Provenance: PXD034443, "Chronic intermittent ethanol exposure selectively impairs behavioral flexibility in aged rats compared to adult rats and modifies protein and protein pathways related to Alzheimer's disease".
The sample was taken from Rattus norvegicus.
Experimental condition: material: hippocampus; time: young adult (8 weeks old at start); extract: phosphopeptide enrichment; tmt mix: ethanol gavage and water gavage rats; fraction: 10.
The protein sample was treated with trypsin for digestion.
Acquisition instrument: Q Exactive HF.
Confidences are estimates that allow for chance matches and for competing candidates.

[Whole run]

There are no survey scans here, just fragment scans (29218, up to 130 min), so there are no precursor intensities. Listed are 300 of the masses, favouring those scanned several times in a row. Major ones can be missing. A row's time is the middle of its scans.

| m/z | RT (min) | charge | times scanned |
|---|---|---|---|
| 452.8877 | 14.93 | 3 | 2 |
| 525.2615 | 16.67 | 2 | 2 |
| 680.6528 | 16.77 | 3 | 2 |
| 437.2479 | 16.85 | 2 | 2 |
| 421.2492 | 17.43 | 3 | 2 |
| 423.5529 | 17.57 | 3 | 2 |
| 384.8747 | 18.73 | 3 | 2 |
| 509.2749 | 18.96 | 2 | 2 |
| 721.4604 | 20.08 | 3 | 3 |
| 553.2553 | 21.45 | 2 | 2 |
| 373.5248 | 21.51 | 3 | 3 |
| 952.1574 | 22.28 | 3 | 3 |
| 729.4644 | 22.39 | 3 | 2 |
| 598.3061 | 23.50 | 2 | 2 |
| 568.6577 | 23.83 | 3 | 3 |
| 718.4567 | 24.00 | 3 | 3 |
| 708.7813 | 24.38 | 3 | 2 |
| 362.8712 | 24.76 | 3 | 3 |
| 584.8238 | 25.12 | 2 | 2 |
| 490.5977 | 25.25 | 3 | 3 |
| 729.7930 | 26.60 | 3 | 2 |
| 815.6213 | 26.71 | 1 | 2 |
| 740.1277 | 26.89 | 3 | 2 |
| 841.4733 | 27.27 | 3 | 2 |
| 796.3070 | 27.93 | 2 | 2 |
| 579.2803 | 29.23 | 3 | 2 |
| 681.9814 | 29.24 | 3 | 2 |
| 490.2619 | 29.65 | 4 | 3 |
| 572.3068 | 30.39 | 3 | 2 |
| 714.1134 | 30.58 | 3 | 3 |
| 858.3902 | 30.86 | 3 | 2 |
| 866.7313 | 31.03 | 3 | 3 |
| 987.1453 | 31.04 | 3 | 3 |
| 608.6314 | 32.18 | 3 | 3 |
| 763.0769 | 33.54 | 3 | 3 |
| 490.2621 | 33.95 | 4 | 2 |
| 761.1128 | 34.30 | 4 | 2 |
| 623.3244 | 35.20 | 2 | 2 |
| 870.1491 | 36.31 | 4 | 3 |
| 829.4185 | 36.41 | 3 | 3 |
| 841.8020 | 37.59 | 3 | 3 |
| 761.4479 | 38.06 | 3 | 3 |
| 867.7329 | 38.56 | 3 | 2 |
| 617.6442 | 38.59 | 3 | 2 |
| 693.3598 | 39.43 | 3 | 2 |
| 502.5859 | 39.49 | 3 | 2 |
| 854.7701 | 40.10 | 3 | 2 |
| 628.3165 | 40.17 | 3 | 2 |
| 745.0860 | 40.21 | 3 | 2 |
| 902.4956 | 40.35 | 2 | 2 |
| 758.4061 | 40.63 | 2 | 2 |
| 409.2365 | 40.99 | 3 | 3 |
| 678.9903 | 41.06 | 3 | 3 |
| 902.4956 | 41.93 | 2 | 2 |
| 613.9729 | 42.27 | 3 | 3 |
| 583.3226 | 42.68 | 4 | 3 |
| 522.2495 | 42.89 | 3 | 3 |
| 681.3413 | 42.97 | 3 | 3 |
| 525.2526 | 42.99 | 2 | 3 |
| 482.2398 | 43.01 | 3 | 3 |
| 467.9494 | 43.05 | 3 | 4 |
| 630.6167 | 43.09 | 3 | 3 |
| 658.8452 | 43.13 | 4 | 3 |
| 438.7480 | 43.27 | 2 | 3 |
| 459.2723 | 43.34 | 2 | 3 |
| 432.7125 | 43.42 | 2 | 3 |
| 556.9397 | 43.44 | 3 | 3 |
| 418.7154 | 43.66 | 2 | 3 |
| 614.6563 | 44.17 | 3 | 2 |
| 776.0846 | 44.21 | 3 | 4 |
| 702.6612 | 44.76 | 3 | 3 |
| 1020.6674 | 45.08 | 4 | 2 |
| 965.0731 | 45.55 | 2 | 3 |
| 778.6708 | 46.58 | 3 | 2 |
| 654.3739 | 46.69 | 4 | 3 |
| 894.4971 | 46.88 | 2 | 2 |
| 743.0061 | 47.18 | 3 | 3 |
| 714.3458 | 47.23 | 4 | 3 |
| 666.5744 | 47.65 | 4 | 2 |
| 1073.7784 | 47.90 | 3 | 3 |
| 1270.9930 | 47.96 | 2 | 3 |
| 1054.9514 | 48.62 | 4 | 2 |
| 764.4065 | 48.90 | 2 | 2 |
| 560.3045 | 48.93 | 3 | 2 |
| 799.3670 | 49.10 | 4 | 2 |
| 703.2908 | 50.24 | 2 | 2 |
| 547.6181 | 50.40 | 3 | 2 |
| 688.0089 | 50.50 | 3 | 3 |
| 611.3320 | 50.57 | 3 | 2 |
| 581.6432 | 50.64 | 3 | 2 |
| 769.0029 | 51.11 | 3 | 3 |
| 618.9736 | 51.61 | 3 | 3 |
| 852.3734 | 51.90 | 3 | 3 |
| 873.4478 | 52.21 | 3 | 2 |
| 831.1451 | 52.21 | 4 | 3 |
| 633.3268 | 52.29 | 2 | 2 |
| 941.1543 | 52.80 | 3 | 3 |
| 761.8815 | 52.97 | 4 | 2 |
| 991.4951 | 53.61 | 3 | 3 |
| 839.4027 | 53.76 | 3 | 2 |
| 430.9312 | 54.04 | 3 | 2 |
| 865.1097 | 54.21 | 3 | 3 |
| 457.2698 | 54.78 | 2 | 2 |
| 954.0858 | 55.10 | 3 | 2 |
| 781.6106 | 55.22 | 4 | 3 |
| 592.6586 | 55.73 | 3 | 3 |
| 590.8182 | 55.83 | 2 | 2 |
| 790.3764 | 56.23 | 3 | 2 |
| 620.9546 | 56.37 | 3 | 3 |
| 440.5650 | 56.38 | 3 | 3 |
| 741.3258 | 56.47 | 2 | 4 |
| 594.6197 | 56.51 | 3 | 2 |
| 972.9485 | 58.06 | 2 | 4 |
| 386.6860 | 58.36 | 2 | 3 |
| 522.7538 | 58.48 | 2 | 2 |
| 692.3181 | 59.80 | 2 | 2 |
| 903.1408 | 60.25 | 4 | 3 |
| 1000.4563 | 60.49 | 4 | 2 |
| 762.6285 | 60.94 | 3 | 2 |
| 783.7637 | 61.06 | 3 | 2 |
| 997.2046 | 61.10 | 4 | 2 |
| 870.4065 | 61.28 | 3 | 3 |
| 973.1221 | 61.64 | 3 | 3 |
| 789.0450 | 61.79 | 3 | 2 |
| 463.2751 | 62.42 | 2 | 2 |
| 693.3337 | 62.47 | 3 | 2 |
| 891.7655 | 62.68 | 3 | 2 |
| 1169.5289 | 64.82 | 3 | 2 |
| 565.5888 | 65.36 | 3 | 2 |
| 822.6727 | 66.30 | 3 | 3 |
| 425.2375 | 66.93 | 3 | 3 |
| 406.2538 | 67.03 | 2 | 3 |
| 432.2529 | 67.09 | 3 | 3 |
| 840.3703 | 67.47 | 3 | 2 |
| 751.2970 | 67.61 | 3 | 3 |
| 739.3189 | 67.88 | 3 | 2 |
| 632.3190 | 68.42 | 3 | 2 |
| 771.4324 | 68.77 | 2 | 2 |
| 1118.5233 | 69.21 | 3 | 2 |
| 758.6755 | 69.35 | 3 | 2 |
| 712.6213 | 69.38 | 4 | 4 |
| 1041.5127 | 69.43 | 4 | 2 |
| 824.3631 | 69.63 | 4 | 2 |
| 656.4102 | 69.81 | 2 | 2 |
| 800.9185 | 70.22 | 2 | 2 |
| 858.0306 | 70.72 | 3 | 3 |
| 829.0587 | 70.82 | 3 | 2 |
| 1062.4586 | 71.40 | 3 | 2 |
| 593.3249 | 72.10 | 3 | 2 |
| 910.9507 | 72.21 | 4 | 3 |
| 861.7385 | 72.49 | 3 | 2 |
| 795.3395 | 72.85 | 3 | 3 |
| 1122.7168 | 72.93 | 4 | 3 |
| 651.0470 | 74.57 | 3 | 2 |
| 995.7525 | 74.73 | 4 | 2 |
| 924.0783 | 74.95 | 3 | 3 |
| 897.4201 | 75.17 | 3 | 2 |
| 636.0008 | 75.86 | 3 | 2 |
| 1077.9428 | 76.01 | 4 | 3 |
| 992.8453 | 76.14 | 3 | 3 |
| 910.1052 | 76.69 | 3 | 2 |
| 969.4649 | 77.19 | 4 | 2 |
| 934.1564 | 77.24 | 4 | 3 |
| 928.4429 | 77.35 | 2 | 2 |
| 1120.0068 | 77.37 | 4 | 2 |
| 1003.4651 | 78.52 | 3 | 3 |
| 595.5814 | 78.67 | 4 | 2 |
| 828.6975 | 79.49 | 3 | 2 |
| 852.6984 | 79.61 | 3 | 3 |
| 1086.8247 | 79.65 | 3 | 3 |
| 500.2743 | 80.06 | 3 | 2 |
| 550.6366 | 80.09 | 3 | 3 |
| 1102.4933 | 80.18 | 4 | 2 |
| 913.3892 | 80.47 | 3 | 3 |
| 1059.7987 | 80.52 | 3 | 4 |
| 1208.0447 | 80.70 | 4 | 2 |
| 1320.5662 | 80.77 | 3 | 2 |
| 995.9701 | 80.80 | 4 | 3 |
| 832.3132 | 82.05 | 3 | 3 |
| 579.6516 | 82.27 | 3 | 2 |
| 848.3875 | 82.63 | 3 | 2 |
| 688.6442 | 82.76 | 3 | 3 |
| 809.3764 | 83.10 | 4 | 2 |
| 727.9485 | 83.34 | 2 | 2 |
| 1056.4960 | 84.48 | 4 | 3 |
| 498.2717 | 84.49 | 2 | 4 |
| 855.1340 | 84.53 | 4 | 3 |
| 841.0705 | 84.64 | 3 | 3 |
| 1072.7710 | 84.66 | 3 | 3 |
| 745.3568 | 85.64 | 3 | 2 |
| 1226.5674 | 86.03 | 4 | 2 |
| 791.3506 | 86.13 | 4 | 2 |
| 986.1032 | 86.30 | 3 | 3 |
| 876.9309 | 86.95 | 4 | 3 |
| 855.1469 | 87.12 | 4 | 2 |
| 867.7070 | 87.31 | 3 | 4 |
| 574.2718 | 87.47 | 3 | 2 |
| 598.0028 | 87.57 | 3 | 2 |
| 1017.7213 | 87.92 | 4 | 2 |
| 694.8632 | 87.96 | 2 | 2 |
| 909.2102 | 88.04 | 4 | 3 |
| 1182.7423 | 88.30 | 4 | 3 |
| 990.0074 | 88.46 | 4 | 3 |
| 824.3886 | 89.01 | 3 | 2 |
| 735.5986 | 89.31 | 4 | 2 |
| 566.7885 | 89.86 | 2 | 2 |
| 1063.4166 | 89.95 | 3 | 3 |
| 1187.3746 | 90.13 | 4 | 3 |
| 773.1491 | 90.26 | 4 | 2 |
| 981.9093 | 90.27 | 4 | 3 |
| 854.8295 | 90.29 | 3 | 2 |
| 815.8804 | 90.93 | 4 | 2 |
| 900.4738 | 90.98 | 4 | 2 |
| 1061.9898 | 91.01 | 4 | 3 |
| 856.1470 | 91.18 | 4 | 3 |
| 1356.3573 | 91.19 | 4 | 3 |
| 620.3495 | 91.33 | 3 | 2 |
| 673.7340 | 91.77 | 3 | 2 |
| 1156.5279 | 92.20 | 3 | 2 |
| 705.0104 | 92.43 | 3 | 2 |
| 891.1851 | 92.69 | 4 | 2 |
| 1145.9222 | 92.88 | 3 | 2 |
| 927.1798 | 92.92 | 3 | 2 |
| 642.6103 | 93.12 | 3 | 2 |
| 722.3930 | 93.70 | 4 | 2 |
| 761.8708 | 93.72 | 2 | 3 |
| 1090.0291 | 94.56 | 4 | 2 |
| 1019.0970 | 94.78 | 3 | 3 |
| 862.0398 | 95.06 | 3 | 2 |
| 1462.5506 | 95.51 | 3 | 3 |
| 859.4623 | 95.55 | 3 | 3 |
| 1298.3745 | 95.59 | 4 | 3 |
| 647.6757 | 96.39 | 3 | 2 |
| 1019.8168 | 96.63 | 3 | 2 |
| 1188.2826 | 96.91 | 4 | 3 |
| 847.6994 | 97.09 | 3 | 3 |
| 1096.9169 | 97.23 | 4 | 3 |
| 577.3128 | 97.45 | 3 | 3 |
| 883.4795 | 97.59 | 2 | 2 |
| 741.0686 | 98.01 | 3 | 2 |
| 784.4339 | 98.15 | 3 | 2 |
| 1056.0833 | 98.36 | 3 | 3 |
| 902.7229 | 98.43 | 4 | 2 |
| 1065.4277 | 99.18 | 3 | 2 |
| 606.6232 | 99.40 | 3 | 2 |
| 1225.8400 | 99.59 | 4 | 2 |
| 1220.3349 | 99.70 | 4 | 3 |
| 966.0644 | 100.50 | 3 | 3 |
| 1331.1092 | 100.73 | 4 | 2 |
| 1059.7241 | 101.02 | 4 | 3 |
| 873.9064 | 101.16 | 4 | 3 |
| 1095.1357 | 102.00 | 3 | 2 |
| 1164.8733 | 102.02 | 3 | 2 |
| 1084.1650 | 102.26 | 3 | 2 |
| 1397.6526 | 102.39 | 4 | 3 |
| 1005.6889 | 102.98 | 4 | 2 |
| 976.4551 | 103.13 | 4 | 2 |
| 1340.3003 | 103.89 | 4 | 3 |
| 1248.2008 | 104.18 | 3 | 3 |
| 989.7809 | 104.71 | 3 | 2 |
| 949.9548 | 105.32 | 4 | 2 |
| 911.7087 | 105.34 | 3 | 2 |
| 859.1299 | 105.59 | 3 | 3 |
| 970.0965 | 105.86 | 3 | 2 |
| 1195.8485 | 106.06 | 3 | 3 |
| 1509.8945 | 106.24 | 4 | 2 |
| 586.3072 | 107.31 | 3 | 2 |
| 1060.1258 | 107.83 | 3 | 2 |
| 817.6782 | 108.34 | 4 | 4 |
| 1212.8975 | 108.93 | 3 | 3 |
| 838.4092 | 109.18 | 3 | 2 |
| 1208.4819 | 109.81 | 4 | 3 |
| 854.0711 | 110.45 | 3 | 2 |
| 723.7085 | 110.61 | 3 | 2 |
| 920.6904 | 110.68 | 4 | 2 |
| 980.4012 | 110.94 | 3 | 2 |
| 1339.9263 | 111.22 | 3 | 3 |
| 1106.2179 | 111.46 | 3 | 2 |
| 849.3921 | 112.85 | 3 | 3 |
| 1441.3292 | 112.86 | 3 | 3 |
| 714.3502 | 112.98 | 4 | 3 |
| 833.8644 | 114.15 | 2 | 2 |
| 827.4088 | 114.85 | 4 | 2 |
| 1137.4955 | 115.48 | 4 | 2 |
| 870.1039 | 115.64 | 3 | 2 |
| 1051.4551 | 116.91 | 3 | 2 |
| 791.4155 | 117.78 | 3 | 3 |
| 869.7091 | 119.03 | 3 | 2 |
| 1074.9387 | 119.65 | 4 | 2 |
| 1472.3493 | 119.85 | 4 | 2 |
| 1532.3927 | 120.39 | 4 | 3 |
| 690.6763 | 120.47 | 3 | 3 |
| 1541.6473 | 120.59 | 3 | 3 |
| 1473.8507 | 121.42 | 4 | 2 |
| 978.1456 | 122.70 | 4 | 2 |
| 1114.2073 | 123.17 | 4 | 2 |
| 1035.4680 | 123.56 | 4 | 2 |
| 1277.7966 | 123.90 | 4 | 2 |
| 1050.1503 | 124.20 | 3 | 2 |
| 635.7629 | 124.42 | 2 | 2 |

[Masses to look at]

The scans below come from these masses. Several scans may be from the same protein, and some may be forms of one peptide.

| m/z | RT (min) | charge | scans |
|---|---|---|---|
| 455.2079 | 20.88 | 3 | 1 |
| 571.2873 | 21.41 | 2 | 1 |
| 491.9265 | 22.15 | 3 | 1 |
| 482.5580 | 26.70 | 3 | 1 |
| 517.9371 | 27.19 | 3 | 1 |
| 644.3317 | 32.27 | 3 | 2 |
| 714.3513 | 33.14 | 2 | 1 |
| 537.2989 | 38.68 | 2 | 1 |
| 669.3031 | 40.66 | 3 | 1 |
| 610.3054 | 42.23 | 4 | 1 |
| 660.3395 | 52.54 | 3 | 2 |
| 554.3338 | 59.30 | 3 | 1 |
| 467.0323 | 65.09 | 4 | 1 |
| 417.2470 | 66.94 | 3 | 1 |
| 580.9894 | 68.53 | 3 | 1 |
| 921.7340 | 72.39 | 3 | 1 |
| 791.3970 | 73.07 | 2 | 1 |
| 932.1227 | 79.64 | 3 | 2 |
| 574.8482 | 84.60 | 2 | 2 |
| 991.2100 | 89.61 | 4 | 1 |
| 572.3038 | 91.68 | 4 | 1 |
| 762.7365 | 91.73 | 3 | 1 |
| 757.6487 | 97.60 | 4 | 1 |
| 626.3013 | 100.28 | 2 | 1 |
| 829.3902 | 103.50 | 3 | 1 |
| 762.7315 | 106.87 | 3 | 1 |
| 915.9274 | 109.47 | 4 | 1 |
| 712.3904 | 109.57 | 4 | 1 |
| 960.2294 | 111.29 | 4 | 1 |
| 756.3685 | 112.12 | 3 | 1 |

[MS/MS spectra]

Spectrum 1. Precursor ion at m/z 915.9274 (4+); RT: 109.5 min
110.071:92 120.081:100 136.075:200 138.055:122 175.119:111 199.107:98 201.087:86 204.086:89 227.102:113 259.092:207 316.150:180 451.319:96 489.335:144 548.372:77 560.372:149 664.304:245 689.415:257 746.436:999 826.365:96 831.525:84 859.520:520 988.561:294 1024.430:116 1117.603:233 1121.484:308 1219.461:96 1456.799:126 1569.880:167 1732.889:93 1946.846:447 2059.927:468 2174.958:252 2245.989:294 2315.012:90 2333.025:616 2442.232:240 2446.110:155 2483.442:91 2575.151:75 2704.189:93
Match: [TMTpro]-AIAEGIEELSADLPQREEGEPSSADFGSS[Phospho]ER (50%); else [TMTpro]-AIAEGIEELSADLPQREEGEPSSADFGS[Phospho]SER (45%)
Too few site-determining ions to place the modification firmly.
From: Rho GTPase-activating protein 27 (Arhgap27, Q6TLK4)
Labelled peaks, assuming the first: 175.119 y1+ | 1219.461 y11+ | 489.335 b2+ | 560.372 b3+ | 689.415 b4+ | 746.436 b5+ | 859.520 b6+ | 988.561 b7+ | 1117.603 b8+ | 2442.232 b20+ | 664.304 y6-H3PO4+ | 1024.430 y10-H3PO4+ | 1121.484 y11-H3PO4+ | 1946.846 y18-H3PO4+ | 2059.927 y19-H3PO4+ | 2174.958 y20-H3PO4+ | 2245.989 y21-H3PO4+ | 2333.025 y22-H3PO4+ | 2446.110 y23-H3PO4+ | 2575.151 y24-H3PO4+ | 2704.189 y25-H3PO4+ | 831.525 a6+ | 199.107 int(EP-CO) | 201.087 int(AE) | 227.102 int(EP) | 259.092 int(EE) | 120.081 imm. F

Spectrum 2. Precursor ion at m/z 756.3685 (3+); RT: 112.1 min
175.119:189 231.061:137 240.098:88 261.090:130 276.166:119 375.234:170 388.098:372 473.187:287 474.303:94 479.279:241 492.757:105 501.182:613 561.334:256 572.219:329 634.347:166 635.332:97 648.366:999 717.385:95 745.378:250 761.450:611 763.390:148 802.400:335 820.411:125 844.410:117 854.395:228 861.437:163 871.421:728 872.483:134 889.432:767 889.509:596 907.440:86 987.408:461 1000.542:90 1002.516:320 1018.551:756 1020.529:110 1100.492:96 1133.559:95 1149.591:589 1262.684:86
Match: [TMTpro]-SSS[Phospho]SQGSLMEQISSVVTR (55%); else [TMTpro]-SSSS[Phospho]QGSLMEQISSVVTR (40%)
Too few site-determining ions to place the modification firmly.
From: Metabotropic glutamate receptor 5 (Grm5, P31424)
Labelled peaks, assuming the first: 175.119 y1+ | 276.166 y2+ | 375.234 y3+ | 474.303 y4+ | 561.334 y5+ | 648.366 y6+ | 761.450 y7+ | 889.509 y8+ | 1018.551 y9+ | 1149.591 y10+ | 1262.684 y11+ | 479.279 b2+ | 872.483 y8-NH3+ | 1000.542 y9-H2O+ | 802.400 y15-H2O++ | 889.432 y17-H3PO4++ | 635.332 b4-H3PO4+ | 763.390 b5-H3PO4+ | 820.411 b6-H3PO4+ | 907.440 b7-H3PO4+ | 987.408 b7-H2O+ | 1020.529 b8-H3PO4+ | 1100.492 b8-H2O+ | 261.090 int(ME)

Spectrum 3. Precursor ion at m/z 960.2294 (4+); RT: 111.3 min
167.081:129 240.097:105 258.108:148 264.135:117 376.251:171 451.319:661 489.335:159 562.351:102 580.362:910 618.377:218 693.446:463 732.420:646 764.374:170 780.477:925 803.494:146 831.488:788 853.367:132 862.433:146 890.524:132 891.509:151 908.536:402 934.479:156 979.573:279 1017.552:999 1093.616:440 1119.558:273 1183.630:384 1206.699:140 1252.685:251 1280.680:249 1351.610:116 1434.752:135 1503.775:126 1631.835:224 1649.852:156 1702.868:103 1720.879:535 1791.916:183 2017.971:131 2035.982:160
Match: [TMTpro]-ALENVEGPS[Phospho]PPGSQAAEDLQQEINAQSLEK[TMTpro] (95%)
From: Phosphatidylinositol 3,4,5-trisphosphate-dependent Rac exchanger 1 protein (Prex1, A0A8I6GLR6)
Labelled peaks: 451.319 y1+ | 580.362 y2+ | 693.446 y3+ | 780.477 y4+ | 908.536 y5+ | 979.573 y6+ | 1093.616 y7+ | 1206.699 y8+ | 376.251 b1+ | 489.335 b2+ | 618.377 b3+ | 732.420 b4+ | 831.488 b5+ | 1017.552 b7+ | 562.351 y2-H2O+ | 890.524 y5-H2O+ | 891.509 y5-NH3+ | 1183.630 b9-H3PO4+ | 1280.680 b10-H3PO4+ | 1434.752 b12-H3PO4+ | 1649.852 b14-H3PO4+ | 1720.879 b15-H3PO4+ | 1791.916 b16-H3PO4+ | 2035.982 b18-H3PO4+ | 803.494 a5+ | 240.097 int(QE-H2O) | 258.108 int(QE)

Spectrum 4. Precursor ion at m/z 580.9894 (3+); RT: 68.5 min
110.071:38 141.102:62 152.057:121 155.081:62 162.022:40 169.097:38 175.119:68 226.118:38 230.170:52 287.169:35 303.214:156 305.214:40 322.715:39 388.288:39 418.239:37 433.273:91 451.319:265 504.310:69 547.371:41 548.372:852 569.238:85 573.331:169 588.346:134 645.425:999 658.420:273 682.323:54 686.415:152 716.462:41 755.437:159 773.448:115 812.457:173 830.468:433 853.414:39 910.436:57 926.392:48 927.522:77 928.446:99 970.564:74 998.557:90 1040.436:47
Match: [TMTpro]-QAS[Phospho]ISGPAPPK[TMTpro] (99%)
From: Synapsin-1 (Syn1, P09951)
Labelled peaks: 451.319 y1+ | 548.372 y2+ | 645.425 y3+ | 716.462 y4+ | 433.273 b1+ | 504.310 b2+ | 928.446 b6+ | 573.331 b3-H3PO4+ | 686.415 b4-H3PO4+ | 773.448 b5-H3PO4+ | 853.414 b5-H2O+ | 830.468 b6-H3PO4+ | 910.436 b6-H2O+ | 927.522 b7-H3PO4+ | 998.557 b8-H3PO4+ | 141.102 int(PA-CO) | 155.081 int(GP) | 169.097 int(PA) | 226.118 int(GPA) | 305.214 whole tag

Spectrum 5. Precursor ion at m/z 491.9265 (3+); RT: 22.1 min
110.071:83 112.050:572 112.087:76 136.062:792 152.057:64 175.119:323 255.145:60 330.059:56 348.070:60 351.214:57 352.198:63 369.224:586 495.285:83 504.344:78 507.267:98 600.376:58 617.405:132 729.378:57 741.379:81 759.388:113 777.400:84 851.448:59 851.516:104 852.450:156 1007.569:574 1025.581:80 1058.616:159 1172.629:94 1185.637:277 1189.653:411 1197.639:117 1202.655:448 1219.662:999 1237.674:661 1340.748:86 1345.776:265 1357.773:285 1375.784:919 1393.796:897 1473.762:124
Match: [TMTpro]-VGRPHSS[Phospho]PPR (85%); else [TMTpro]-VGRPHS[Phospho]SPPR (5%)
Too few site-determining ions to place the modification firmly.
From: T-complex 11 like 1 (Tcp11l1, A0A8I5ZPS2)
Labelled peaks, assuming the first: 175.119 y1+ | 369.224 y3+ | 617.405 b3+ | 851.516 b5+ | 255.145 y2-NH3+ | 351.214 y3-H2O+ | 352.198 y3-NH3+ | 759.388 y7-H3PO4+ | 600.376 b3-NH3+ | 1007.569 b7-H3PO4+ | 1473.762 precursor+ | 110.071 imm. H | 112.087 imm. R-NH3

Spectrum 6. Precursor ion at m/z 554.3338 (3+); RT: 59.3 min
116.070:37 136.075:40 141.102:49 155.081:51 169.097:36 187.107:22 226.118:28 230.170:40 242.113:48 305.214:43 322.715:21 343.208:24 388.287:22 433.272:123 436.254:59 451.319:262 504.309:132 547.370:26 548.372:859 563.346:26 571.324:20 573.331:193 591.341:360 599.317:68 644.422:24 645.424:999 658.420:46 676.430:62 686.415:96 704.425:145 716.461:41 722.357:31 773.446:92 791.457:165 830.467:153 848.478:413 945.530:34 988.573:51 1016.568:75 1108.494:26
Against scan 4, the neutral mass is about 79.97 Da lighter. Shared peaks include that scan's b1+, b2+, y1+, y2+, y3+ and y4+. Moved by the same mass: that scan's b6+ to 848.478.
Match: [TMTpro]-QASISGPAPPK[TMTpro] (99%)
From: Synapsin-1 (Syn1, P09951)
Labelled peaks: 451.319 y1+ | 548.372 y2+ | 645.424 y3+ | 716.461 y4+ | 433.272 b1+ | 504.309 b2+ | 591.341 b3+ | 704.425 b4+ | 791.457 b5+ | 848.478 b6+ | 945.530 b7+ | 1016.568 b8+ | 573.331 b3-H2O+ | 686.415 b4-H2O+ | 773.446 b5-H2O+ | 830.467 b6-H2O+ | 563.346 a3+ | 676.430 a4+ | 988.573 a8+ | 141.102 int(PA-CO) | 155.081 int(GP) | 169.097 int(PA) | 226.118 int(GPA) | 242.113 int(SGP) | 305.214 whole tag

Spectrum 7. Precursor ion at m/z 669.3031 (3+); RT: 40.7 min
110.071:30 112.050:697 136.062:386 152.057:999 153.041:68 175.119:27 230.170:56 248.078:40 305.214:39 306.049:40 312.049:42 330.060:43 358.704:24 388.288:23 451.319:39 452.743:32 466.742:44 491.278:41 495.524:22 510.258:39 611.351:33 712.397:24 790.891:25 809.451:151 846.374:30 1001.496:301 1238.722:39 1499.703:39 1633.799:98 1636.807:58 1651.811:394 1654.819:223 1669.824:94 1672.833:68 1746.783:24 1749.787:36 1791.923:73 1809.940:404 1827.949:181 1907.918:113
Match: [TMTpro]-ADS[Phospho]RSES[Phospho]PTC[Carbamidomethyl]K[TMTpro] (85%); else [TMTpro]-ADSRS[Phospho]ES[Phospho]PTC[Carbamidomethyl]K[TMTpro] (5%)
Too few site-determining ions to place the modification firmly.
From: FXYD domain-containing ion transport regulator 7 (Fxyd7, P59649)
Labelled peaks, assuming the first: 451.319 y1+ | 611.351 y2+ | 712.397 y3+ | 809.451 y4+ | 491.278 b2+ | 358.704 b4-H3PO4++ | 466.742 b6-H3PO4++ | 305.214 whole tag

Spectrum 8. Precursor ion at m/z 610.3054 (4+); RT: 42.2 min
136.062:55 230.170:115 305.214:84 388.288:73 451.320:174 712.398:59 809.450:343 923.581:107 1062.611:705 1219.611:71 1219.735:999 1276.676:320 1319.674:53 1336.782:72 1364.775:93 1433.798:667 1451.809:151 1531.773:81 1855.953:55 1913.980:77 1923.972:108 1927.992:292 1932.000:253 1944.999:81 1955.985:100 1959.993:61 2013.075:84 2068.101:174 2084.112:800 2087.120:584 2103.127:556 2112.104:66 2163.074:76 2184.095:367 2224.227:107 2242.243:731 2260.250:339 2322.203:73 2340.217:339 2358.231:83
Relative to scan 7, the neutral mass is about 432.31 Da heavier. Recurring here: that scan's y1+, y3+ and y4+. Moved by the same mass: scan 7's b2+ to 923.581 (b3+ here).
Match: [TMTpro]-K[TMTpro]ADS[Phospho]RSES[Phospho]PTC[Carbamidomethyl]K[TMTpro] (55%); else [TMTpro]-K[TMTpro]ADSRS[Phospho]ES[Phospho]PTC[Carbamidomethyl]K[TMTpro] (30%); else [TMTpro]-K[TMTpro]ADS[Phospho]RS[Phospho]ESPTC[Carbamidomethyl]K[TMTpro] (5%)
Too few site-determining ions to place the modification firmly.
From: FXYD domain-containing ion transport regulator 7 (Fxyd7, P59649)
Labelled peaks, assuming the first: 451.320 y1+ | 712.398 y3+ | 809.450 y4+ | 923.581 b3+ | 1364.775 b7-H3PO4+ | 1531.773 b8-H3PO4+ | 305.214 whole tag

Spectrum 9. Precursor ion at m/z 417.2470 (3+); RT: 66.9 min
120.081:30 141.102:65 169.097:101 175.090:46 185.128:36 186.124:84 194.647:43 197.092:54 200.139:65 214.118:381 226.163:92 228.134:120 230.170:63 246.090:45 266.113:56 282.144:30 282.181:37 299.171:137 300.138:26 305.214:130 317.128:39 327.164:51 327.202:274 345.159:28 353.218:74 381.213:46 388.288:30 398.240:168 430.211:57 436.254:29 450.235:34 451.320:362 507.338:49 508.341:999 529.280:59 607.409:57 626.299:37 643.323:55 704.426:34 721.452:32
Match: no confident match

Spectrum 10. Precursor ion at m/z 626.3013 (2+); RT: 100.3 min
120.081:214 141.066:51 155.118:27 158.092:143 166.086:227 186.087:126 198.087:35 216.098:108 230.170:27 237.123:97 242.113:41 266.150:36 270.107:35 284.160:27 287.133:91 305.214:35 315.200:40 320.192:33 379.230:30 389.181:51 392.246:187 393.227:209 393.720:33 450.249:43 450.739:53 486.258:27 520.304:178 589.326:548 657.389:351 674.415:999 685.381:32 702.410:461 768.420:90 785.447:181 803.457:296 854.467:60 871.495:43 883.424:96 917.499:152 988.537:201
Match: [TMTpro]-SQS[Phospho]LTNAF (98%)
From: Synapsin-1 (Syn1, P09951) (or a close relative)
Labelled peaks: 166.086 y1+ | 237.123 y2+ | 392.246 b1+ | 520.304 b2+ | 589.326 b3-H3PO4+ | 702.410 b4-H3PO4+ | 803.457 b5-H3PO4+ | 883.424 b5-H2O+ | 917.499 b6-H3PO4+ | 988.537 b7-H3PO4+ | 158.092 int(NA-CO) | 186.087 int(NA) | 198.087 int(TN-H2O) | 216.098 int(TN) | 287.133 int(TNA) | 120.081 imm. F | 305.214 whole tag

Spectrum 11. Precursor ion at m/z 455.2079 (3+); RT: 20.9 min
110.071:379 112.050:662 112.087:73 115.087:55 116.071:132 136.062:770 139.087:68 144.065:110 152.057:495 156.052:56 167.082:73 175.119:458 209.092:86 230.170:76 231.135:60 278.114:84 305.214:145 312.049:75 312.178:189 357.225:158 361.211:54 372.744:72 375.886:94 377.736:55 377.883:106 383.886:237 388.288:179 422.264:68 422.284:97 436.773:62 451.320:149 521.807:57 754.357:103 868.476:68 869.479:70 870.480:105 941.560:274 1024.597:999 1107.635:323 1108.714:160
Match: [Acetyl]-T[Phospho]TS[Phospho]QK[TMTpro]HR (55%); else [Acetyl]-TT[Phospho]S[Phospho]QK[TMTpro]HR (35%); else [Acetyl]-T[Phospho]T[Phospho]SQK[TMTpro]HR (5%)
Too few site-determining ions to place the modification firmly.
From: Barrier-to-autointegration factor (Banf1, Q9R1T1)
Labelled peaks, assuming the first: 175.119 y1+ | 312.178 y2+ | 372.744 y3++ | 436.773 y4++ | 941.560 y5-H3PO4+ | 521.807 y6-H3PO4++ | 110.071 imm. H | 112.087 imm. R-NH3 | 305.214 whole tag

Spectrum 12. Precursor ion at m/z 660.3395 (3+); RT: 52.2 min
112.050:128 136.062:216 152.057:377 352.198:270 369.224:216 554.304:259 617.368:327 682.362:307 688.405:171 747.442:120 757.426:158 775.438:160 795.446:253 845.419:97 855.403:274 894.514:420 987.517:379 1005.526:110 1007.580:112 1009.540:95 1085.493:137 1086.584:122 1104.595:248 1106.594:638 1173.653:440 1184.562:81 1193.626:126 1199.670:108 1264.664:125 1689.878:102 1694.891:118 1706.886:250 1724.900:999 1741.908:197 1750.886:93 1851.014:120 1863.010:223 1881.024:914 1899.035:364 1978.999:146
Match: [TMTpro]-RSS[Phospho]ASPDVLQGQPPR (60%); else [TMTpro]-RS[Phospho]SASPDVLQGQPPR (40%)
Too few site-determining ions to place the modification firmly.
From: Ubiquitin-conjugating enzyme E2, J1 (Ube2j1, A0A8I6A9S4)
Labelled peaks, assuming the first: 369.224 y3+ | 554.304 y5+ | 682.362 y6+ | 795.446 y7+ | 894.514 y8+ | 1009.540 y9+ | 1106.594 y10+ | 1193.626 y11+ | 1264.664 y12+ | 1085.493 b7+ | 1184.562 b8+ | 352.198 y3-NH3+ | 617.368 b3-H3PO4+ | 688.405 b4-H3PO4+ | 775.438 b5-H3PO4+ | 855.403 b5-H2O+ | 987.517 b7-H3PO4+ | 1086.584 b8-H3PO4+ | 1199.670 b9-H3PO4+ | 845.419 b13-H2O++ | 1978.999 precursor+

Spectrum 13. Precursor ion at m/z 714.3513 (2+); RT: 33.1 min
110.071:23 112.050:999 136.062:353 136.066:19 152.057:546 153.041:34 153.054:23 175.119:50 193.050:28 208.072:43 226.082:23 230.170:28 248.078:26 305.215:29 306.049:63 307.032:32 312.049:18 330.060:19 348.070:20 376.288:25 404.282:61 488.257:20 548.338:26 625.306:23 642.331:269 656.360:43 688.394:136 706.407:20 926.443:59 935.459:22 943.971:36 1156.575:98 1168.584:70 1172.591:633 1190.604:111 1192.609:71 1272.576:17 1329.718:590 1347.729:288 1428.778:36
Match: [TMTpro]-VSGAS[Phospho]PGGQQR (90%)
From: Synapsin-1 (Syn1, P09951)
Labelled peaks: 175.119 y1+ | 488.257 y4+ | 642.331 y6+ | 404.282 b1+ | 548.338 b3+ | 625.306 y6-NH3+ | 926.443 y10-H3PO4+ | 688.394 b5-H3PO4+ | 376.288 a1+ | 305.215 whole tag

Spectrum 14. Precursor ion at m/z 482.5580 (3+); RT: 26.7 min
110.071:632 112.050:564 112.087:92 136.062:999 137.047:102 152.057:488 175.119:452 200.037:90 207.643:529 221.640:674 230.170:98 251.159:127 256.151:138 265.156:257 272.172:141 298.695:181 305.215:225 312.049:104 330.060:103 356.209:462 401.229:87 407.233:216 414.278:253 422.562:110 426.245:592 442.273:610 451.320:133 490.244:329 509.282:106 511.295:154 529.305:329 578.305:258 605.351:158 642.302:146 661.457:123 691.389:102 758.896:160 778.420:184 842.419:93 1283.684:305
Match: [TMTpro]-HSIS[Phospho]M[Oxidation]PAM[Oxidation]R (98%)
From: Tumor protein D52 (Tpd52, A0ABK0LBP7)
Labelled peaks: 175.119 y1+ | 490.244 y4+ | 442.273 b1+ | 221.640 b1++ | 529.305 b2+ | 265.156 b2++ | 426.245 y4-CH4SO+ | 511.295 b2-H2O+ | 256.151 b2-H2O++ | 356.209 b4-H3PO4++ | 414.278 a1+ | 110.071 imm. H | 112.087 imm. R-NH3 | 305.215 whole tag

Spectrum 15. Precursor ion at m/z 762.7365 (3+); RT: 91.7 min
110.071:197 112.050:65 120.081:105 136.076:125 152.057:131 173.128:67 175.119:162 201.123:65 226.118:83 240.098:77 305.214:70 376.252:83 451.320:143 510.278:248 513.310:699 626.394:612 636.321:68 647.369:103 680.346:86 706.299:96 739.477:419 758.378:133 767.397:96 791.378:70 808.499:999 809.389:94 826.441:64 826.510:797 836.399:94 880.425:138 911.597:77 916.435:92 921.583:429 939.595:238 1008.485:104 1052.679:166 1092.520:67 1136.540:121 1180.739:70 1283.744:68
Match: [TMTpro]-AHLLSLLQQAETS[Phospho]PTHR (90%); else [TMTpro]-AHLLSLLQQAET[Phospho]SPTHR (10%)
Too few site-determining ions to place the modification firmly.
From: Dynein axonemal assembly factor 9 (Dnaaf9, A0ABK0LQG3)
Labelled peaks, assuming the first: 175.119 y1+ | 510.278 y4+ | 376.252 b1+ | 513.310 b2+ | 626.394 b3+ | 739.477 b4+ | 826.510 b5+ | 939.595 b6+ | 1052.679 b7+ | 1180.739 b8+ | 680.346 y6-H3PO4+ | 809.389 y7-H3PO4+ | 880.425 y8-H3PO4+ | 1008.485 y9-H3PO4+ | 1136.540 y10-H3PO4+ | 808.499 b5-H2O+ | 921.583 b6-H2O+ | 911.597 a6+ | 173.128 int(LS-CO) | 201.123 int(LS) | 110.071 imm. H | 305.214 whole tag

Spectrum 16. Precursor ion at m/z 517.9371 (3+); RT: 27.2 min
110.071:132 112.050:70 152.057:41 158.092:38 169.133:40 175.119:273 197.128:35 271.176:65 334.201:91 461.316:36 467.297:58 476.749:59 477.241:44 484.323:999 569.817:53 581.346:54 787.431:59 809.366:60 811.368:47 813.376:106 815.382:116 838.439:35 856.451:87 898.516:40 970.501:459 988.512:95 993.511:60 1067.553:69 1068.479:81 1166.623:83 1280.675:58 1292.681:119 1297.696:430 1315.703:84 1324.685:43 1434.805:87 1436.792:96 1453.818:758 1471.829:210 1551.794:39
Match: [TMTpro]-RHS[Phospho]TSDPVLR (99%)
From: Protein tyrosine phosphatase domain-containing protein 1 (Ptpdc1, A6J6Y8)
Labelled peaks: 175.119 y1+ | 484.323 y4+ | 787.431 y7+ | 461.316 b1+ | 1068.479 b6+ | 158.092 y1-NH3+ | 271.176 y2-NH3+ | 467.297 y4-NH3+ | 856.451 y8-H3PO4+ | 993.511 y9-H3PO4+ | 581.346 b2-NH3+ | 334.201 b3-H3PO4++ | 970.501 b6-H3PO4+ | 1067.553 b7-H3PO4+ | 1166.623 b8-H3PO4+ | 1551.794 precursor+ | 169.133 int(PV-CO) | 197.128 int(PV) | 110.071 imm. H

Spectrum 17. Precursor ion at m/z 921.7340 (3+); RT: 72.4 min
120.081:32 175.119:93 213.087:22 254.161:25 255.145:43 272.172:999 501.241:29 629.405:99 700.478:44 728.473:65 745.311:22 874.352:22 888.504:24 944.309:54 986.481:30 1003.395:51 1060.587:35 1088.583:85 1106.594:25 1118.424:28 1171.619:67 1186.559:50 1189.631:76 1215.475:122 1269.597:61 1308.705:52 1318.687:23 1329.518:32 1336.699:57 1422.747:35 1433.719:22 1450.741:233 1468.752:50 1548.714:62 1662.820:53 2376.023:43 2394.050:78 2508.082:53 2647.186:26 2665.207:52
Match: [TMTpro]-RVS[Phospho]VC[Carbamidomethyl]AETFNPDEEEDNDPR (99%)
From: cAMP-dependent protein kinase type II-alpha regulatory subunit (Prkar2a, P12368)
Labelled peaks: 175.119 y1+ | 272.172 y2+ | 501.241 y4+ | 745.311 y6+ | 874.352 y7+ | 1003.395 y8+ | 1118.424 y9+ | 1215.475 y10+ | 1329.518 y11+ | 986.481 b5+ | 1186.559 b7+ | 1548.714 b10+ | 254.161 y2-H2O+ | 255.145 y2-NH3+ | 629.405 b3-H3PO4+ | 728.473 b4-H3PO4+ | 888.504 b5-H3PO4+ | 1088.583 b7-H3PO4+ | 1189.631 b8-H3PO4+ | 1269.597 b8-H2O+ | 1336.699 b9-H3PO4+ | 1450.741 b10-H3PO4+ | 1662.820 b12-H3PO4+ | 2394.050 b18-H3PO4+ | 213.087 int(PD) | 120.081 imm. F

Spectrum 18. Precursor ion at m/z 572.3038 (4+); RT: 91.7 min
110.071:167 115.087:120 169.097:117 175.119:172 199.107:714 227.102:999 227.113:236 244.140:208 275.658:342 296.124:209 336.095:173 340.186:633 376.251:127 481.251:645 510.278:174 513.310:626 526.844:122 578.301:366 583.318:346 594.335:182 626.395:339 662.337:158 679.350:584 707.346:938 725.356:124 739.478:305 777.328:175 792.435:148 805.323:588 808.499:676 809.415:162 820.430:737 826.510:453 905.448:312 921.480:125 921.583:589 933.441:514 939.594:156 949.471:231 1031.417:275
Same neutral mass as scan 15, in a different charge state and at about the same time. The peaks in common include that scan's b1+, b2+, b3+, b4+, b5+, b6+, y1+ and y4+.
Match: [TMTpro]-AHLLSLLQQAETS[Phospho]PTHR (85%); else [TMTpro]-AHLLSLLQQAET[Phospho]SPTHR (15%)
Too few site-determining ions to place the modification firmly.
From: Dynein axonemal assembly factor 9 (Dnaaf9, A0ABK0LQG3)
Labelled peaks, assuming the first: 175.119 y1+ | 510.278 y4+ | 376.251 b1+ | 513.310 b2+ | 626.395 b3+ | 739.478 b4+ | 826.510 b5+ | 939.594 b6+ | 526.844 b7++ | 808.499 b5-H2O+ | 921.583 b6-H2O+ | 110.071 imm. H

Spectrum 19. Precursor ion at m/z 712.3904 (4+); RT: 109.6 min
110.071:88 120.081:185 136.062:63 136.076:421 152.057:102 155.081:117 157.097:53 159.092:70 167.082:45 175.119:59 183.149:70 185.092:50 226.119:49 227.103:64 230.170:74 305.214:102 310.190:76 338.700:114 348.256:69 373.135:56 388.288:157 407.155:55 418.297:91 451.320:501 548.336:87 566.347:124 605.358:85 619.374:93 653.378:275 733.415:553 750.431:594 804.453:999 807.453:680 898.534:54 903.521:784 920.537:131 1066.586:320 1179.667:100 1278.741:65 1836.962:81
Match: [TMTpro]-GSVAGGAVYLVYDQELLGPSDK[TMTpro] (99%)
From: MICOS complex subunit MIC13 (Micos13, M0R719)
Labelled peaks: 451.320 y1+ | 566.347 y2+ | 653.378 y3+ | 750.431 y4+ | 807.453 y5+ | 920.537 y6+ | 548.336 b3+ | 619.374 b4+ | 733.415 b6+ | 804.453 b7+ | 903.521 b8+ | 1066.586 b9+ | 1179.667 b10+ | 1278.741 b11+ | 155.081 int(GP) | 157.097 int(PS-CO) | 167.082 int(PS-H2O) | 185.092 int(PS) | 373.135 int(DQE) | 407.155 int(YDQ) | 136.076 imm. Y | 305.214 whole tag

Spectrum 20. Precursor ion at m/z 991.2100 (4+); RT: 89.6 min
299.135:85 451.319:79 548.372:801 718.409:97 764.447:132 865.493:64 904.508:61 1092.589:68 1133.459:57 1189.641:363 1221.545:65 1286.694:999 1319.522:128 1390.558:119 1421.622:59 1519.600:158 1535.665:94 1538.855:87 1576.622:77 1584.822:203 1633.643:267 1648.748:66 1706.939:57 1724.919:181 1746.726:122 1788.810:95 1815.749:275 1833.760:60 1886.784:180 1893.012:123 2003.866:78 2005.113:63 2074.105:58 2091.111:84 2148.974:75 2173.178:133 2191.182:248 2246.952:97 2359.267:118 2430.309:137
Match: [TMTpro]-HHS[Phospho]EEEGEAEGGLSAVGGEMPSNPPSTSVSLETLR (99%)
From: Calmin (Clmn, A0A8I5ZQ75)
Labelled peaks: 718.409 y6+ | 904.508 y8+ | 1092.589 y10+ | 1189.641 y11+ | 1286.694 y12+ | 1584.822 y15+ | 1133.459 b6+ | 1319.522 b8+ | 1390.558 b9+ | 1519.600 b10+ | 1576.622 b11+ | 1633.643 b12+ | 1746.726 b13+ | 1833.760 b14+ | 2003.866 b16+ | 2246.952 b19+ | 1221.545 b8-H3PO4+ | 1421.622 b10-H3PO4+ | 1535.665 b12-H3PO4+ | 1648.748 b13-H3PO4+ | 1815.749 b14-H2O+ | 1886.784 b15-H2O+ | 2148.974 b19-H3PO4+ | 1788.810 b33-H3PO4++ | 299.135 int(PSN)

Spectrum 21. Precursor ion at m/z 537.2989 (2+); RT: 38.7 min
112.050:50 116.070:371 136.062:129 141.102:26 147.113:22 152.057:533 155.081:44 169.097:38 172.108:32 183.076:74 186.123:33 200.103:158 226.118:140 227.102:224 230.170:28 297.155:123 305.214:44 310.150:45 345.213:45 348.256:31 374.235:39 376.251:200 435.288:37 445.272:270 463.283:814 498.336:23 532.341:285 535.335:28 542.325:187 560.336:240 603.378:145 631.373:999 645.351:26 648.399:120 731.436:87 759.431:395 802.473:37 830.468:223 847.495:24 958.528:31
Match: [TMTpro]-ASPAQAQP (99%)
From: a variant or close relative of Synapsin-1 (Syn1, P09951)
Labelled peaks: 116.070 y1+ | 376.251 b1+ | 463.283 b2+ | 560.336 b3+ | 631.373 b4+ | 759.431 b5+ | 830.468 b6+ | 958.528 b7+ | 226.118 y2-H2O+ | 227.102 y2-NH3+ | 297.155 y3-H2O+ | 445.272 b2-H2O+ | 542.325 b3-H2O+ | 348.256 a1+ | 435.288 a2+ | 532.341 a3+ | 603.378 a4+ | 731.436 a5+ | 802.473 a6+ | 141.102 int(PA-CO) | 169.097 int(PA) | 172.108 int(AQ-CO) | 200.103 int(AQ) | 305.214 whole tag

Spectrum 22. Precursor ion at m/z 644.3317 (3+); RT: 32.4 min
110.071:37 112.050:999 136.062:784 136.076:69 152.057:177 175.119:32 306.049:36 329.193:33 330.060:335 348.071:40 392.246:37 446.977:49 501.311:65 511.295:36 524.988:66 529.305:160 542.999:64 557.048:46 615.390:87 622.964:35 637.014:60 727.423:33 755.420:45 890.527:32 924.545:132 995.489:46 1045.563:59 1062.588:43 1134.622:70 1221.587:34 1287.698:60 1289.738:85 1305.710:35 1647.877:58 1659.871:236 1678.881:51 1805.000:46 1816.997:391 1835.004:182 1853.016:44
Match: [TMTpro]-SHPQSS[Phospho]PVLERPGR (50%); else [TMTpro]-SHPQS[Phospho]SPVLERPGR (40%)
Too few site-determining ions to place the modification firmly.
From: Nicotinamide-nucleotide adenylyltransferase (Nmnat1, A0A8I6ANE3)
Labelled peaks, assuming the first: 175.119 y1+ | 329.193 y3+ | 727.423 y6+ | 392.246 b1+ | 529.305 b2+ | 511.295 b2-H2O+ | 501.311 a2+ | 110.071 imm. H

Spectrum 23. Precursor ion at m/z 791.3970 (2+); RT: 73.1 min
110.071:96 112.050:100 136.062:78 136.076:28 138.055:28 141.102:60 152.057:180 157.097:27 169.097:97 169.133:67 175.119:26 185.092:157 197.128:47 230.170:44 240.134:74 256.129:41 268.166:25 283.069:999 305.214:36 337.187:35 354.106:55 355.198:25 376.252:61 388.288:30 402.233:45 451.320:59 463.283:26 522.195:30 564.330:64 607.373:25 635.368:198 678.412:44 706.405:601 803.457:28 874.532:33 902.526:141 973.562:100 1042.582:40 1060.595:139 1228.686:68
Match: [TMTpro]-ASTAAPVASPAAPS[Phospho] (99%)
From: Synapsin-1 (Syn1, P09951)
Labelled peaks: 283.069 y2+ | 354.106 y3+ | 522.195 y5+ | 376.252 b1+ | 463.283 b2+ | 564.330 b3+ | 635.368 b4+ | 706.405 b5+ | 803.457 b6+ | 902.526 b7+ | 973.562 b8+ | 1060.595 b9+ | 1228.686 b11+ | 185.092 y2-H3PO4+ | 256.129 y3-H3PO4+ | 1042.582 b9-H2O+ | 607.373 a4+ | 678.412 a5+ | 874.532 a7+ | 141.102 int(AP-CO) | 169.097 int(AP) | 169.133 int(PV-CO) | 197.128 int(PV) | 240.134 int(AAP) | 268.166 int(APV) | 337.187 int(PAAP) | 355.198 int(PVAS) | 305.214 whole tag

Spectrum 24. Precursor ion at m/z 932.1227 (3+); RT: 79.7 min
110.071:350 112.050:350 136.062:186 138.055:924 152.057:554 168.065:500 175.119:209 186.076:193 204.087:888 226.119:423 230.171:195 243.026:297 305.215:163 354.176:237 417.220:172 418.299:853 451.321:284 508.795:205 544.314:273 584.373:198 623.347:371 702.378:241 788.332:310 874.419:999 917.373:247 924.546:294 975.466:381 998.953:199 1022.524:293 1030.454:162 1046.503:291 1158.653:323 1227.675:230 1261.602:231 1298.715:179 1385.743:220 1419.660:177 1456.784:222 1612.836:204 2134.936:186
Match: [TMTpro]-LPS[Phospho]PTAAPQQSASQATPMTQGQGR (85%); else something unlisted (15%)
From: Synapsin-1 (Syn1, P09951)
Labelled peaks: 175.119 y1+ | 417.220 y4+ | 874.419 y8+ | 975.466 y9+ | 1046.503 y10+ | 1261.602 y12+ | 1419.660 y14+ | 418.299 b1+ | 1022.524 b7+ | 584.373 b3-H3PO4+ | 924.546 b7-H3PO4+ | 354.176 int(PQQ) | 305.215 whole tag

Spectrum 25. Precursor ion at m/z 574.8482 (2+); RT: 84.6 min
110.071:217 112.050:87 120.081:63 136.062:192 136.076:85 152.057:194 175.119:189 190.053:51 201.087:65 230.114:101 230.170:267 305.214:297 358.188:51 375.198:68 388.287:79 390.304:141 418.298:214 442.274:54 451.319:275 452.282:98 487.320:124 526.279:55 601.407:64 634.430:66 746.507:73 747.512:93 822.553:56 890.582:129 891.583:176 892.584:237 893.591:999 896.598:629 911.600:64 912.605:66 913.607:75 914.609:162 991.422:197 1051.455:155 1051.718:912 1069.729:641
Match: none found

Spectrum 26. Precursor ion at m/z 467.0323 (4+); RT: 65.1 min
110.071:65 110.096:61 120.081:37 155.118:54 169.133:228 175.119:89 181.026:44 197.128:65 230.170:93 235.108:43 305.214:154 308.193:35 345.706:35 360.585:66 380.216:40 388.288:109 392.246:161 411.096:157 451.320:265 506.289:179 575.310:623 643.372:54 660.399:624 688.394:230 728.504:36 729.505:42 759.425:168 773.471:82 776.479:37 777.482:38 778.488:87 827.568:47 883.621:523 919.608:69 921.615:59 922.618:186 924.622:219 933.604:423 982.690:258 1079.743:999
Match: [TMTpro]-SNS[Phospho]LPVK[TMTpro]K[TMTpro] (99%)
From: Calmin (Clmn, A0A8I5ZQ75)
Labelled peaks: 451.320 y1+ | 883.621 y2+ | 982.690 y3+ | 1079.743 y4+ | 360.585 y4+++ | 392.246 b1+ | 506.289 b2+ | 575.310 b3-H3PO4+ | 688.394 b4-H3PO4+ | 169.133 int(PV-CO) | 197.128 int(PV) | 305.214 whole tag

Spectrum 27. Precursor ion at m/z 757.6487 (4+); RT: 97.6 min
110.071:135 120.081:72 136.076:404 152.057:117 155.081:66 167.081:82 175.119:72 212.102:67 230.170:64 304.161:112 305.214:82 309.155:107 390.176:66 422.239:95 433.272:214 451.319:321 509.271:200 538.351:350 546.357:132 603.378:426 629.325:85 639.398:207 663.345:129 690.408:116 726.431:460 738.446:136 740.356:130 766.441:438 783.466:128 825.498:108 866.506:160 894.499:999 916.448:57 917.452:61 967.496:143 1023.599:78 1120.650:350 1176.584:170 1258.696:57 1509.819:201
Match: [TMTpro]-QLGYQPPNLS[Phospho]PGPSSPPTVSTSK[TMTpro] (55%); else [TMTpro]-QLGYQPPNLSPGPSS[Phospho]PPTVSTSK[TMTpro] (30%); else [TMTpro]-QLGYQPPNLSPGPS[Phospho]SPPTVSTSK[TMTpro] (10%)
Too few site-determining ions to place the modification firmly.
From: Ribonuclease P protein subunit p25 (Rpp25, Q5PPN2)
Labelled peaks, assuming the first: 451.319 y1+ | 538.351 y2+ | 639.398 y3+ | 726.431 y4+ | 825.498 y5+ | 1023.599 y7+ | 1120.650 y8+ | 433.272 b1+ | 546.357 b2+ | 603.378 b3+ | 766.441 b4+ | 894.499 b5+ | 738.446 a4+ | 866.506 a5+ | 155.081 int(PG) | 212.102 int(PN) | 309.155 int(PPN) | 422.239 int(PPNL) | 136.076 imm. Y | 305.214 whole tag

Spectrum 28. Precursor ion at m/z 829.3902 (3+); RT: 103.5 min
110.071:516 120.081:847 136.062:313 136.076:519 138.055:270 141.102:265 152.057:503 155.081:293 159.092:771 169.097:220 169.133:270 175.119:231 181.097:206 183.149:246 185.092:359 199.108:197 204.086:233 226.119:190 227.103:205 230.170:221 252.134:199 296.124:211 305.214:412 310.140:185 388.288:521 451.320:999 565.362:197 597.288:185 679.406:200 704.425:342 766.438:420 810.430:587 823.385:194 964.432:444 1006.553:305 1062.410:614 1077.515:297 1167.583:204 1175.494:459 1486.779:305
Match: [TMTpro]-SSDS[Phospho]WDIWGSGSASNNK[TMTpro] (50%); else [TMTpro]-SS[Phospho]DSWDIWGSGSASNNK[TMTpro] (30%); else [TMTpro]-S[Phospho]SDSWDIWGSGSASNNK[TMTpro] (10%)
Too few site-determining ions to place the modification firmly.
From: ADP-ribosylation factor GTPase-activating protein 1 (Arfgap1, Q3S4A4)
Labelled peaks, assuming the first: 451.320 y1+ | 565.362 y2+ | 679.406 y3+ | 766.438 y4+ | 1062.410 b6+ | 1175.494 b7+ | 964.432 b6-H3PO4+ | 1077.515 b7-H3PO4+ | 823.385 precursor-H2O+++ | 159.092 imm. W | 305.214 whole tag

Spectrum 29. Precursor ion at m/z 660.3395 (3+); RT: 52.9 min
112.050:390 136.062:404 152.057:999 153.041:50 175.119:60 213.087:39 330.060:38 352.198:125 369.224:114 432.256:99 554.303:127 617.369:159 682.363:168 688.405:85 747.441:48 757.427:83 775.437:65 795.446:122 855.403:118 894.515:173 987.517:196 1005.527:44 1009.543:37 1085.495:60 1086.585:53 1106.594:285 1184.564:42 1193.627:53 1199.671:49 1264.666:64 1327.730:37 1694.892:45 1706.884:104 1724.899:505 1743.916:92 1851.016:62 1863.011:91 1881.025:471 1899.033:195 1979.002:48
Match: [TMTpro]-RSS[Phospho]ASPDVLQGQPPR (55%); else [TMTpro]-RS[Phospho]SASPDVLQGQPPR (40%)
Too few site-determining ions to place the modification firmly.
From: Ubiquitin-conjugating enzyme E2, J1 (Ube2j1, A0A8I6A9S4)
Labelled peaks, assuming the first: 175.119 y1+ | 369.224 y3+ | 554.303 y5+ | 682.363 y6+ | 795.446 y7+ | 894.515 y8+ | 1009.543 y9+ | 1106.594 y10+ | 1193.627 y11+ | 1264.666 y12+ | 1085.495 b7+ | 1184.564 b8+ | 352.198 y3-NH3+ | 617.369 b3-H3PO4+ | 688.405 b4-H3PO4+ | 775.437 b5-H3PO4+ | 855.403 b5-H2O+ | 987.517 b7-H3PO4+ | 1086.585 b8-H3PO4+ | 1199.671 b9-H3PO4+ | 1327.730 b10-H3PO4+ | 1979.002 precursor+

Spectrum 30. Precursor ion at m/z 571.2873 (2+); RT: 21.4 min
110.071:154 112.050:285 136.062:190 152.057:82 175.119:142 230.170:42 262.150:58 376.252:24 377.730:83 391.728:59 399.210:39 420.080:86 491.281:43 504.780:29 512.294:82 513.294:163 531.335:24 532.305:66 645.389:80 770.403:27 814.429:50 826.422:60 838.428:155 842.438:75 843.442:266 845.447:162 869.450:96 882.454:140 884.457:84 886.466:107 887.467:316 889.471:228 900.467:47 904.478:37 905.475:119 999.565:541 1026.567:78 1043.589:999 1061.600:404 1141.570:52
Match: [TMTpro]-GTS[Phospho]LHSR (70%); else [TMTpro]-GT[Phospho]SLHSR (15%)
Too few site-determining ions to place the modification firmly.
From: Transmembrane and coiled-coil domain family 1 (Tmcc1, D3ZH14)
Labelled peaks, assuming the first: 175.119 y1+ | 262.150 y2+ | 399.210 y3+ | 512.294 y4+ | 532.305 b3-H3PO4+ | 645.389 b4-H3PO4+ | 391.728 b5-H3PO4++ | 1141.570 precursor+ | 110.071 imm. H

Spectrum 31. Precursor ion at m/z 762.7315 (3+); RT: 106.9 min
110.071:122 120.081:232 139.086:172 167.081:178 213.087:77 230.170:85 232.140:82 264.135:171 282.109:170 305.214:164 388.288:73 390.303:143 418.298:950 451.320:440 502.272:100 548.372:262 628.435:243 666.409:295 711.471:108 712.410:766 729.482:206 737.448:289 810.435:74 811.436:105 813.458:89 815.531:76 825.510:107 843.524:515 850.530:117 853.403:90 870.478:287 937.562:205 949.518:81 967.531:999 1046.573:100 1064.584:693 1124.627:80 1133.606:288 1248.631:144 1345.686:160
Match: [TMTpro]-LPLTNPDS[Phospho]PPGTPLGNVGR (99%)
From: Bromodomain and PHD finger containing, 3 (Brpf3, A0A8I6AAK8)
Labelled peaks: 232.140 y2+ | 502.272 y5+ | 712.410 y7+ | 813.458 y8+ | 870.478 y9+ | 967.531 y10+ | 1064.584 y11+ | 418.298 b1+ | 628.435 b3+ | 729.482 b4+ | 843.524 b5+ | 949.518 y10-H2O+ | 1046.573 y11-H2O+ | 1133.606 y12-H3PO4+ | 1248.631 y13-H3PO4+ | 1345.686 y14-H3PO4+ | 711.471 b4-H2O+ | 825.510 b5-H2O+ | 1124.627 b8-H3PO4+ | 390.303 a1+ | 815.531 a5+ | 213.087 int(PD) | 305.214 whole tag

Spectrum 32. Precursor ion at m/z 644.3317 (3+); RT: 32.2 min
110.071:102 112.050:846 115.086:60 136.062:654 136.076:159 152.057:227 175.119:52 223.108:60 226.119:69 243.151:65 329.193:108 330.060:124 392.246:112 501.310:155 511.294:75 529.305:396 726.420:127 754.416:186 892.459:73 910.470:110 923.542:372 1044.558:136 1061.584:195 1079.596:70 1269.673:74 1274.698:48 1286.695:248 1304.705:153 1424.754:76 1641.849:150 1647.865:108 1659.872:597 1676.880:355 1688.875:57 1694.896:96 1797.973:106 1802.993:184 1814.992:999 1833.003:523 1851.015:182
Match: [TMTpro]-SHPQSS[Phospho]PVLERPGR (90%); else [TMTpro]-SHPQS[Phospho]SPVLERPGR (5%)
Too few site-determining ions to place the modification firmly.
From: Nicotinamide-nucleotide adenylyltransferase (Nmnat1, A0A8I6ANE3)
Labelled peaks, assuming the first: 175.119 y1+ | 329.193 y3+ | 243.151 y4++ | 923.542 y8+ | 392.246 b1+ | 529.305 b2+ | 754.416 b4+ | 1079.596 y10-H3PO4+ | 1304.705 y12-H3PO4+ | 511.294 b2-H2O+ | 910.470 b6-H3PO4+ | 501.310 a2+ | 726.420 a4+ | 110.071 imm. H

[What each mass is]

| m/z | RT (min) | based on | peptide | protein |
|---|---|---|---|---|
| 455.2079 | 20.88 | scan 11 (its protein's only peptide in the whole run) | [Acetyl]-T[Phospho]TS[Phospho]QK[TMTpro]HR (site uncertain) | Banf1 (rests on one peptide) |
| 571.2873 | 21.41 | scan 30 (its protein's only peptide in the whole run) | [TMTpro]-GTS[Phospho]LHSR (site uncertain) | Tmcc1 (rests on one peptide) |
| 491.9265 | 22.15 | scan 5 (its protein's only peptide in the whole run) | [TMTpro]-VGRPHSS[Phospho]PPR (site uncertain) | Tcp11l1 (rests on one peptide) |
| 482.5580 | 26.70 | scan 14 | [TMTpro]-HSIS[Phospho]M[Oxidation]PAM[Oxidation]R | Tpd52 |
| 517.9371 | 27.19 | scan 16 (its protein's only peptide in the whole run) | [TMTpro]-RHS[Phospho]TSDPVLR | Ptpdc1 (rests on one peptide) |
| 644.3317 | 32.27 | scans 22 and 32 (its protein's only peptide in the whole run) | [TMTpro]-SHPQSS[Phospho]PVLERPGR (site uncertain) | Nmnat1 (rests on one peptide) |
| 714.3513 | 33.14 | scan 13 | [TMTpro]-VSGAS[Phospho]PGGQQR | Syn1 |
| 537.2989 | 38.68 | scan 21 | [TMTpro]-ASPAQAQP | a variant or close relative of Syn1 |
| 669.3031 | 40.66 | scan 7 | [TMTpro]-ADS[Phospho]RSES[Phospho]PTC[Carbamidomethyl]K[TMTpro] (site uncertain) | Fxyd7 |
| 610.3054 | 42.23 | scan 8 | [TMTpro]-K[TMTpro]ADS[Phospho]RSES[Phospho]PTC[Carbamidomethyl]K[TMTpro] (site uncertain) | Fxyd7 |
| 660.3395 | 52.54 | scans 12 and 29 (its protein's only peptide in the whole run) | [TMTpro]-RSS[Phospho]ASPDVLQGQPPR (site uncertain) | Ube2j1 (rests on one peptide) |
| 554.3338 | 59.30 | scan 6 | [TMTpro]-QASISGPAPPK[TMTpro] | Syn1 |
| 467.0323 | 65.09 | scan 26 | [TMTpro]-SNS[Phospho]LPVK[TMTpro]K[TMTpro] | Clmn |
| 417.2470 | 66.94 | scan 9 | no label | - |
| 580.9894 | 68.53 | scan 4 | [TMTpro]-QAS[Phospho]ISGPAPPK[TMTpro] | Syn1 |
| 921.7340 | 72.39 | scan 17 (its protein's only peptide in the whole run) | [TMTpro]-RVS[Phospho]VC[Carbamidomethyl]AETFNPDEEEDNDPR | Prkar2a (rests on one peptide) |
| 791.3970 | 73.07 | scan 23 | [TMTpro]-ASTAAPVASPAAPS[Phospho] | Syn1 |
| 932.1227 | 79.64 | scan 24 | [TMTpro]-LPS[Phospho]PTAAPQQSASQATPMTQGQGR | Syn1 |
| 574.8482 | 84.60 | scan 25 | no label | - |
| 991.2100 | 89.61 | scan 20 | [TMTpro]-HHS[Phospho]EEEGEAEGGLSAVGGEMPSNPPSTSVSLETLR | Clmn |
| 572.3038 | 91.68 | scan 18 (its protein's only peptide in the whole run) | [TMTpro]-AHLLSLLQQAETS[Phospho]PTHR (site uncertain) | Dnaaf9 (rests on one peptide) |
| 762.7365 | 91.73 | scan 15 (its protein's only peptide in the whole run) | [TMTpro]-AHLLSLLQQAETS[Phospho]PTHR (site uncertain) | Dnaaf9 (rests on one peptide) |
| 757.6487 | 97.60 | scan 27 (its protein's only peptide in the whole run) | [TMTpro]-QLGYQPPNLS[Phospho]PGPSSPPTVSTSK[TMTpro] (site uncertain) | Rpp25 (rests on one peptide) |
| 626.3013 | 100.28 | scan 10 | [TMTpro]-SQS[Phospho]LTNAF | Syn1 (or a close relative) |
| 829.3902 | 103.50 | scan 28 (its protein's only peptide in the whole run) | [TMTpro]-SSDS[Phospho]WDIWGSGSASNNK[TMTpro] (site uncertain) | Arfgap1 (rests on one peptide) |
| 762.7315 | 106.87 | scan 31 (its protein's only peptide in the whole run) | [TMTpro]-LPLTNPDS[Phospho]PPGTPLGNVGR | Brpf3 (rests on one peptide) |
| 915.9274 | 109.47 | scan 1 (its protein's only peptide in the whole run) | [TMTpro]-AIAEGIEELSADLPQREEGEPSSADFGSS[Phospho]ER (site uncertain) | Arhgap27 (rests on one peptide) |
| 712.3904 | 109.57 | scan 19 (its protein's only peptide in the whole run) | [TMTpro]-GSVAGGAVYLVYDQELLGPSDK[TMTpro] | Micos13 (rests on one peptide) |
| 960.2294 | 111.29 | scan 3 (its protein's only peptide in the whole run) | [TMTpro]-ALENVEGPS[Phospho]PPGSQAAEDLQQEINAQSLEK[TMTpro] | Prex1 (rests on one peptide) |
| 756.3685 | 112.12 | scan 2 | [TMTpro]-SSS[Phospho]SQGSLMEQISSVVTR (site uncertain) | Grm5 |

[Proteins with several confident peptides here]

- Scans 4, 6, 10, 13, 21, 23 and 24: 6 peptides of Synapsin-1 (Syn1, P09951) or of its close relatives.
- Scans 7 and 8: 2 peptides of FXYD domain-containing ion transport regulator 7 (Fxyd7, P59649). These scans cover residues 53-64 of its 80 residues.
- Scans 20 and 26: 2 peptides of Calmin (Clmn, A0A8I5ZQ75). These scans cover residues 417-424 and 676-710 of its 1079 residues.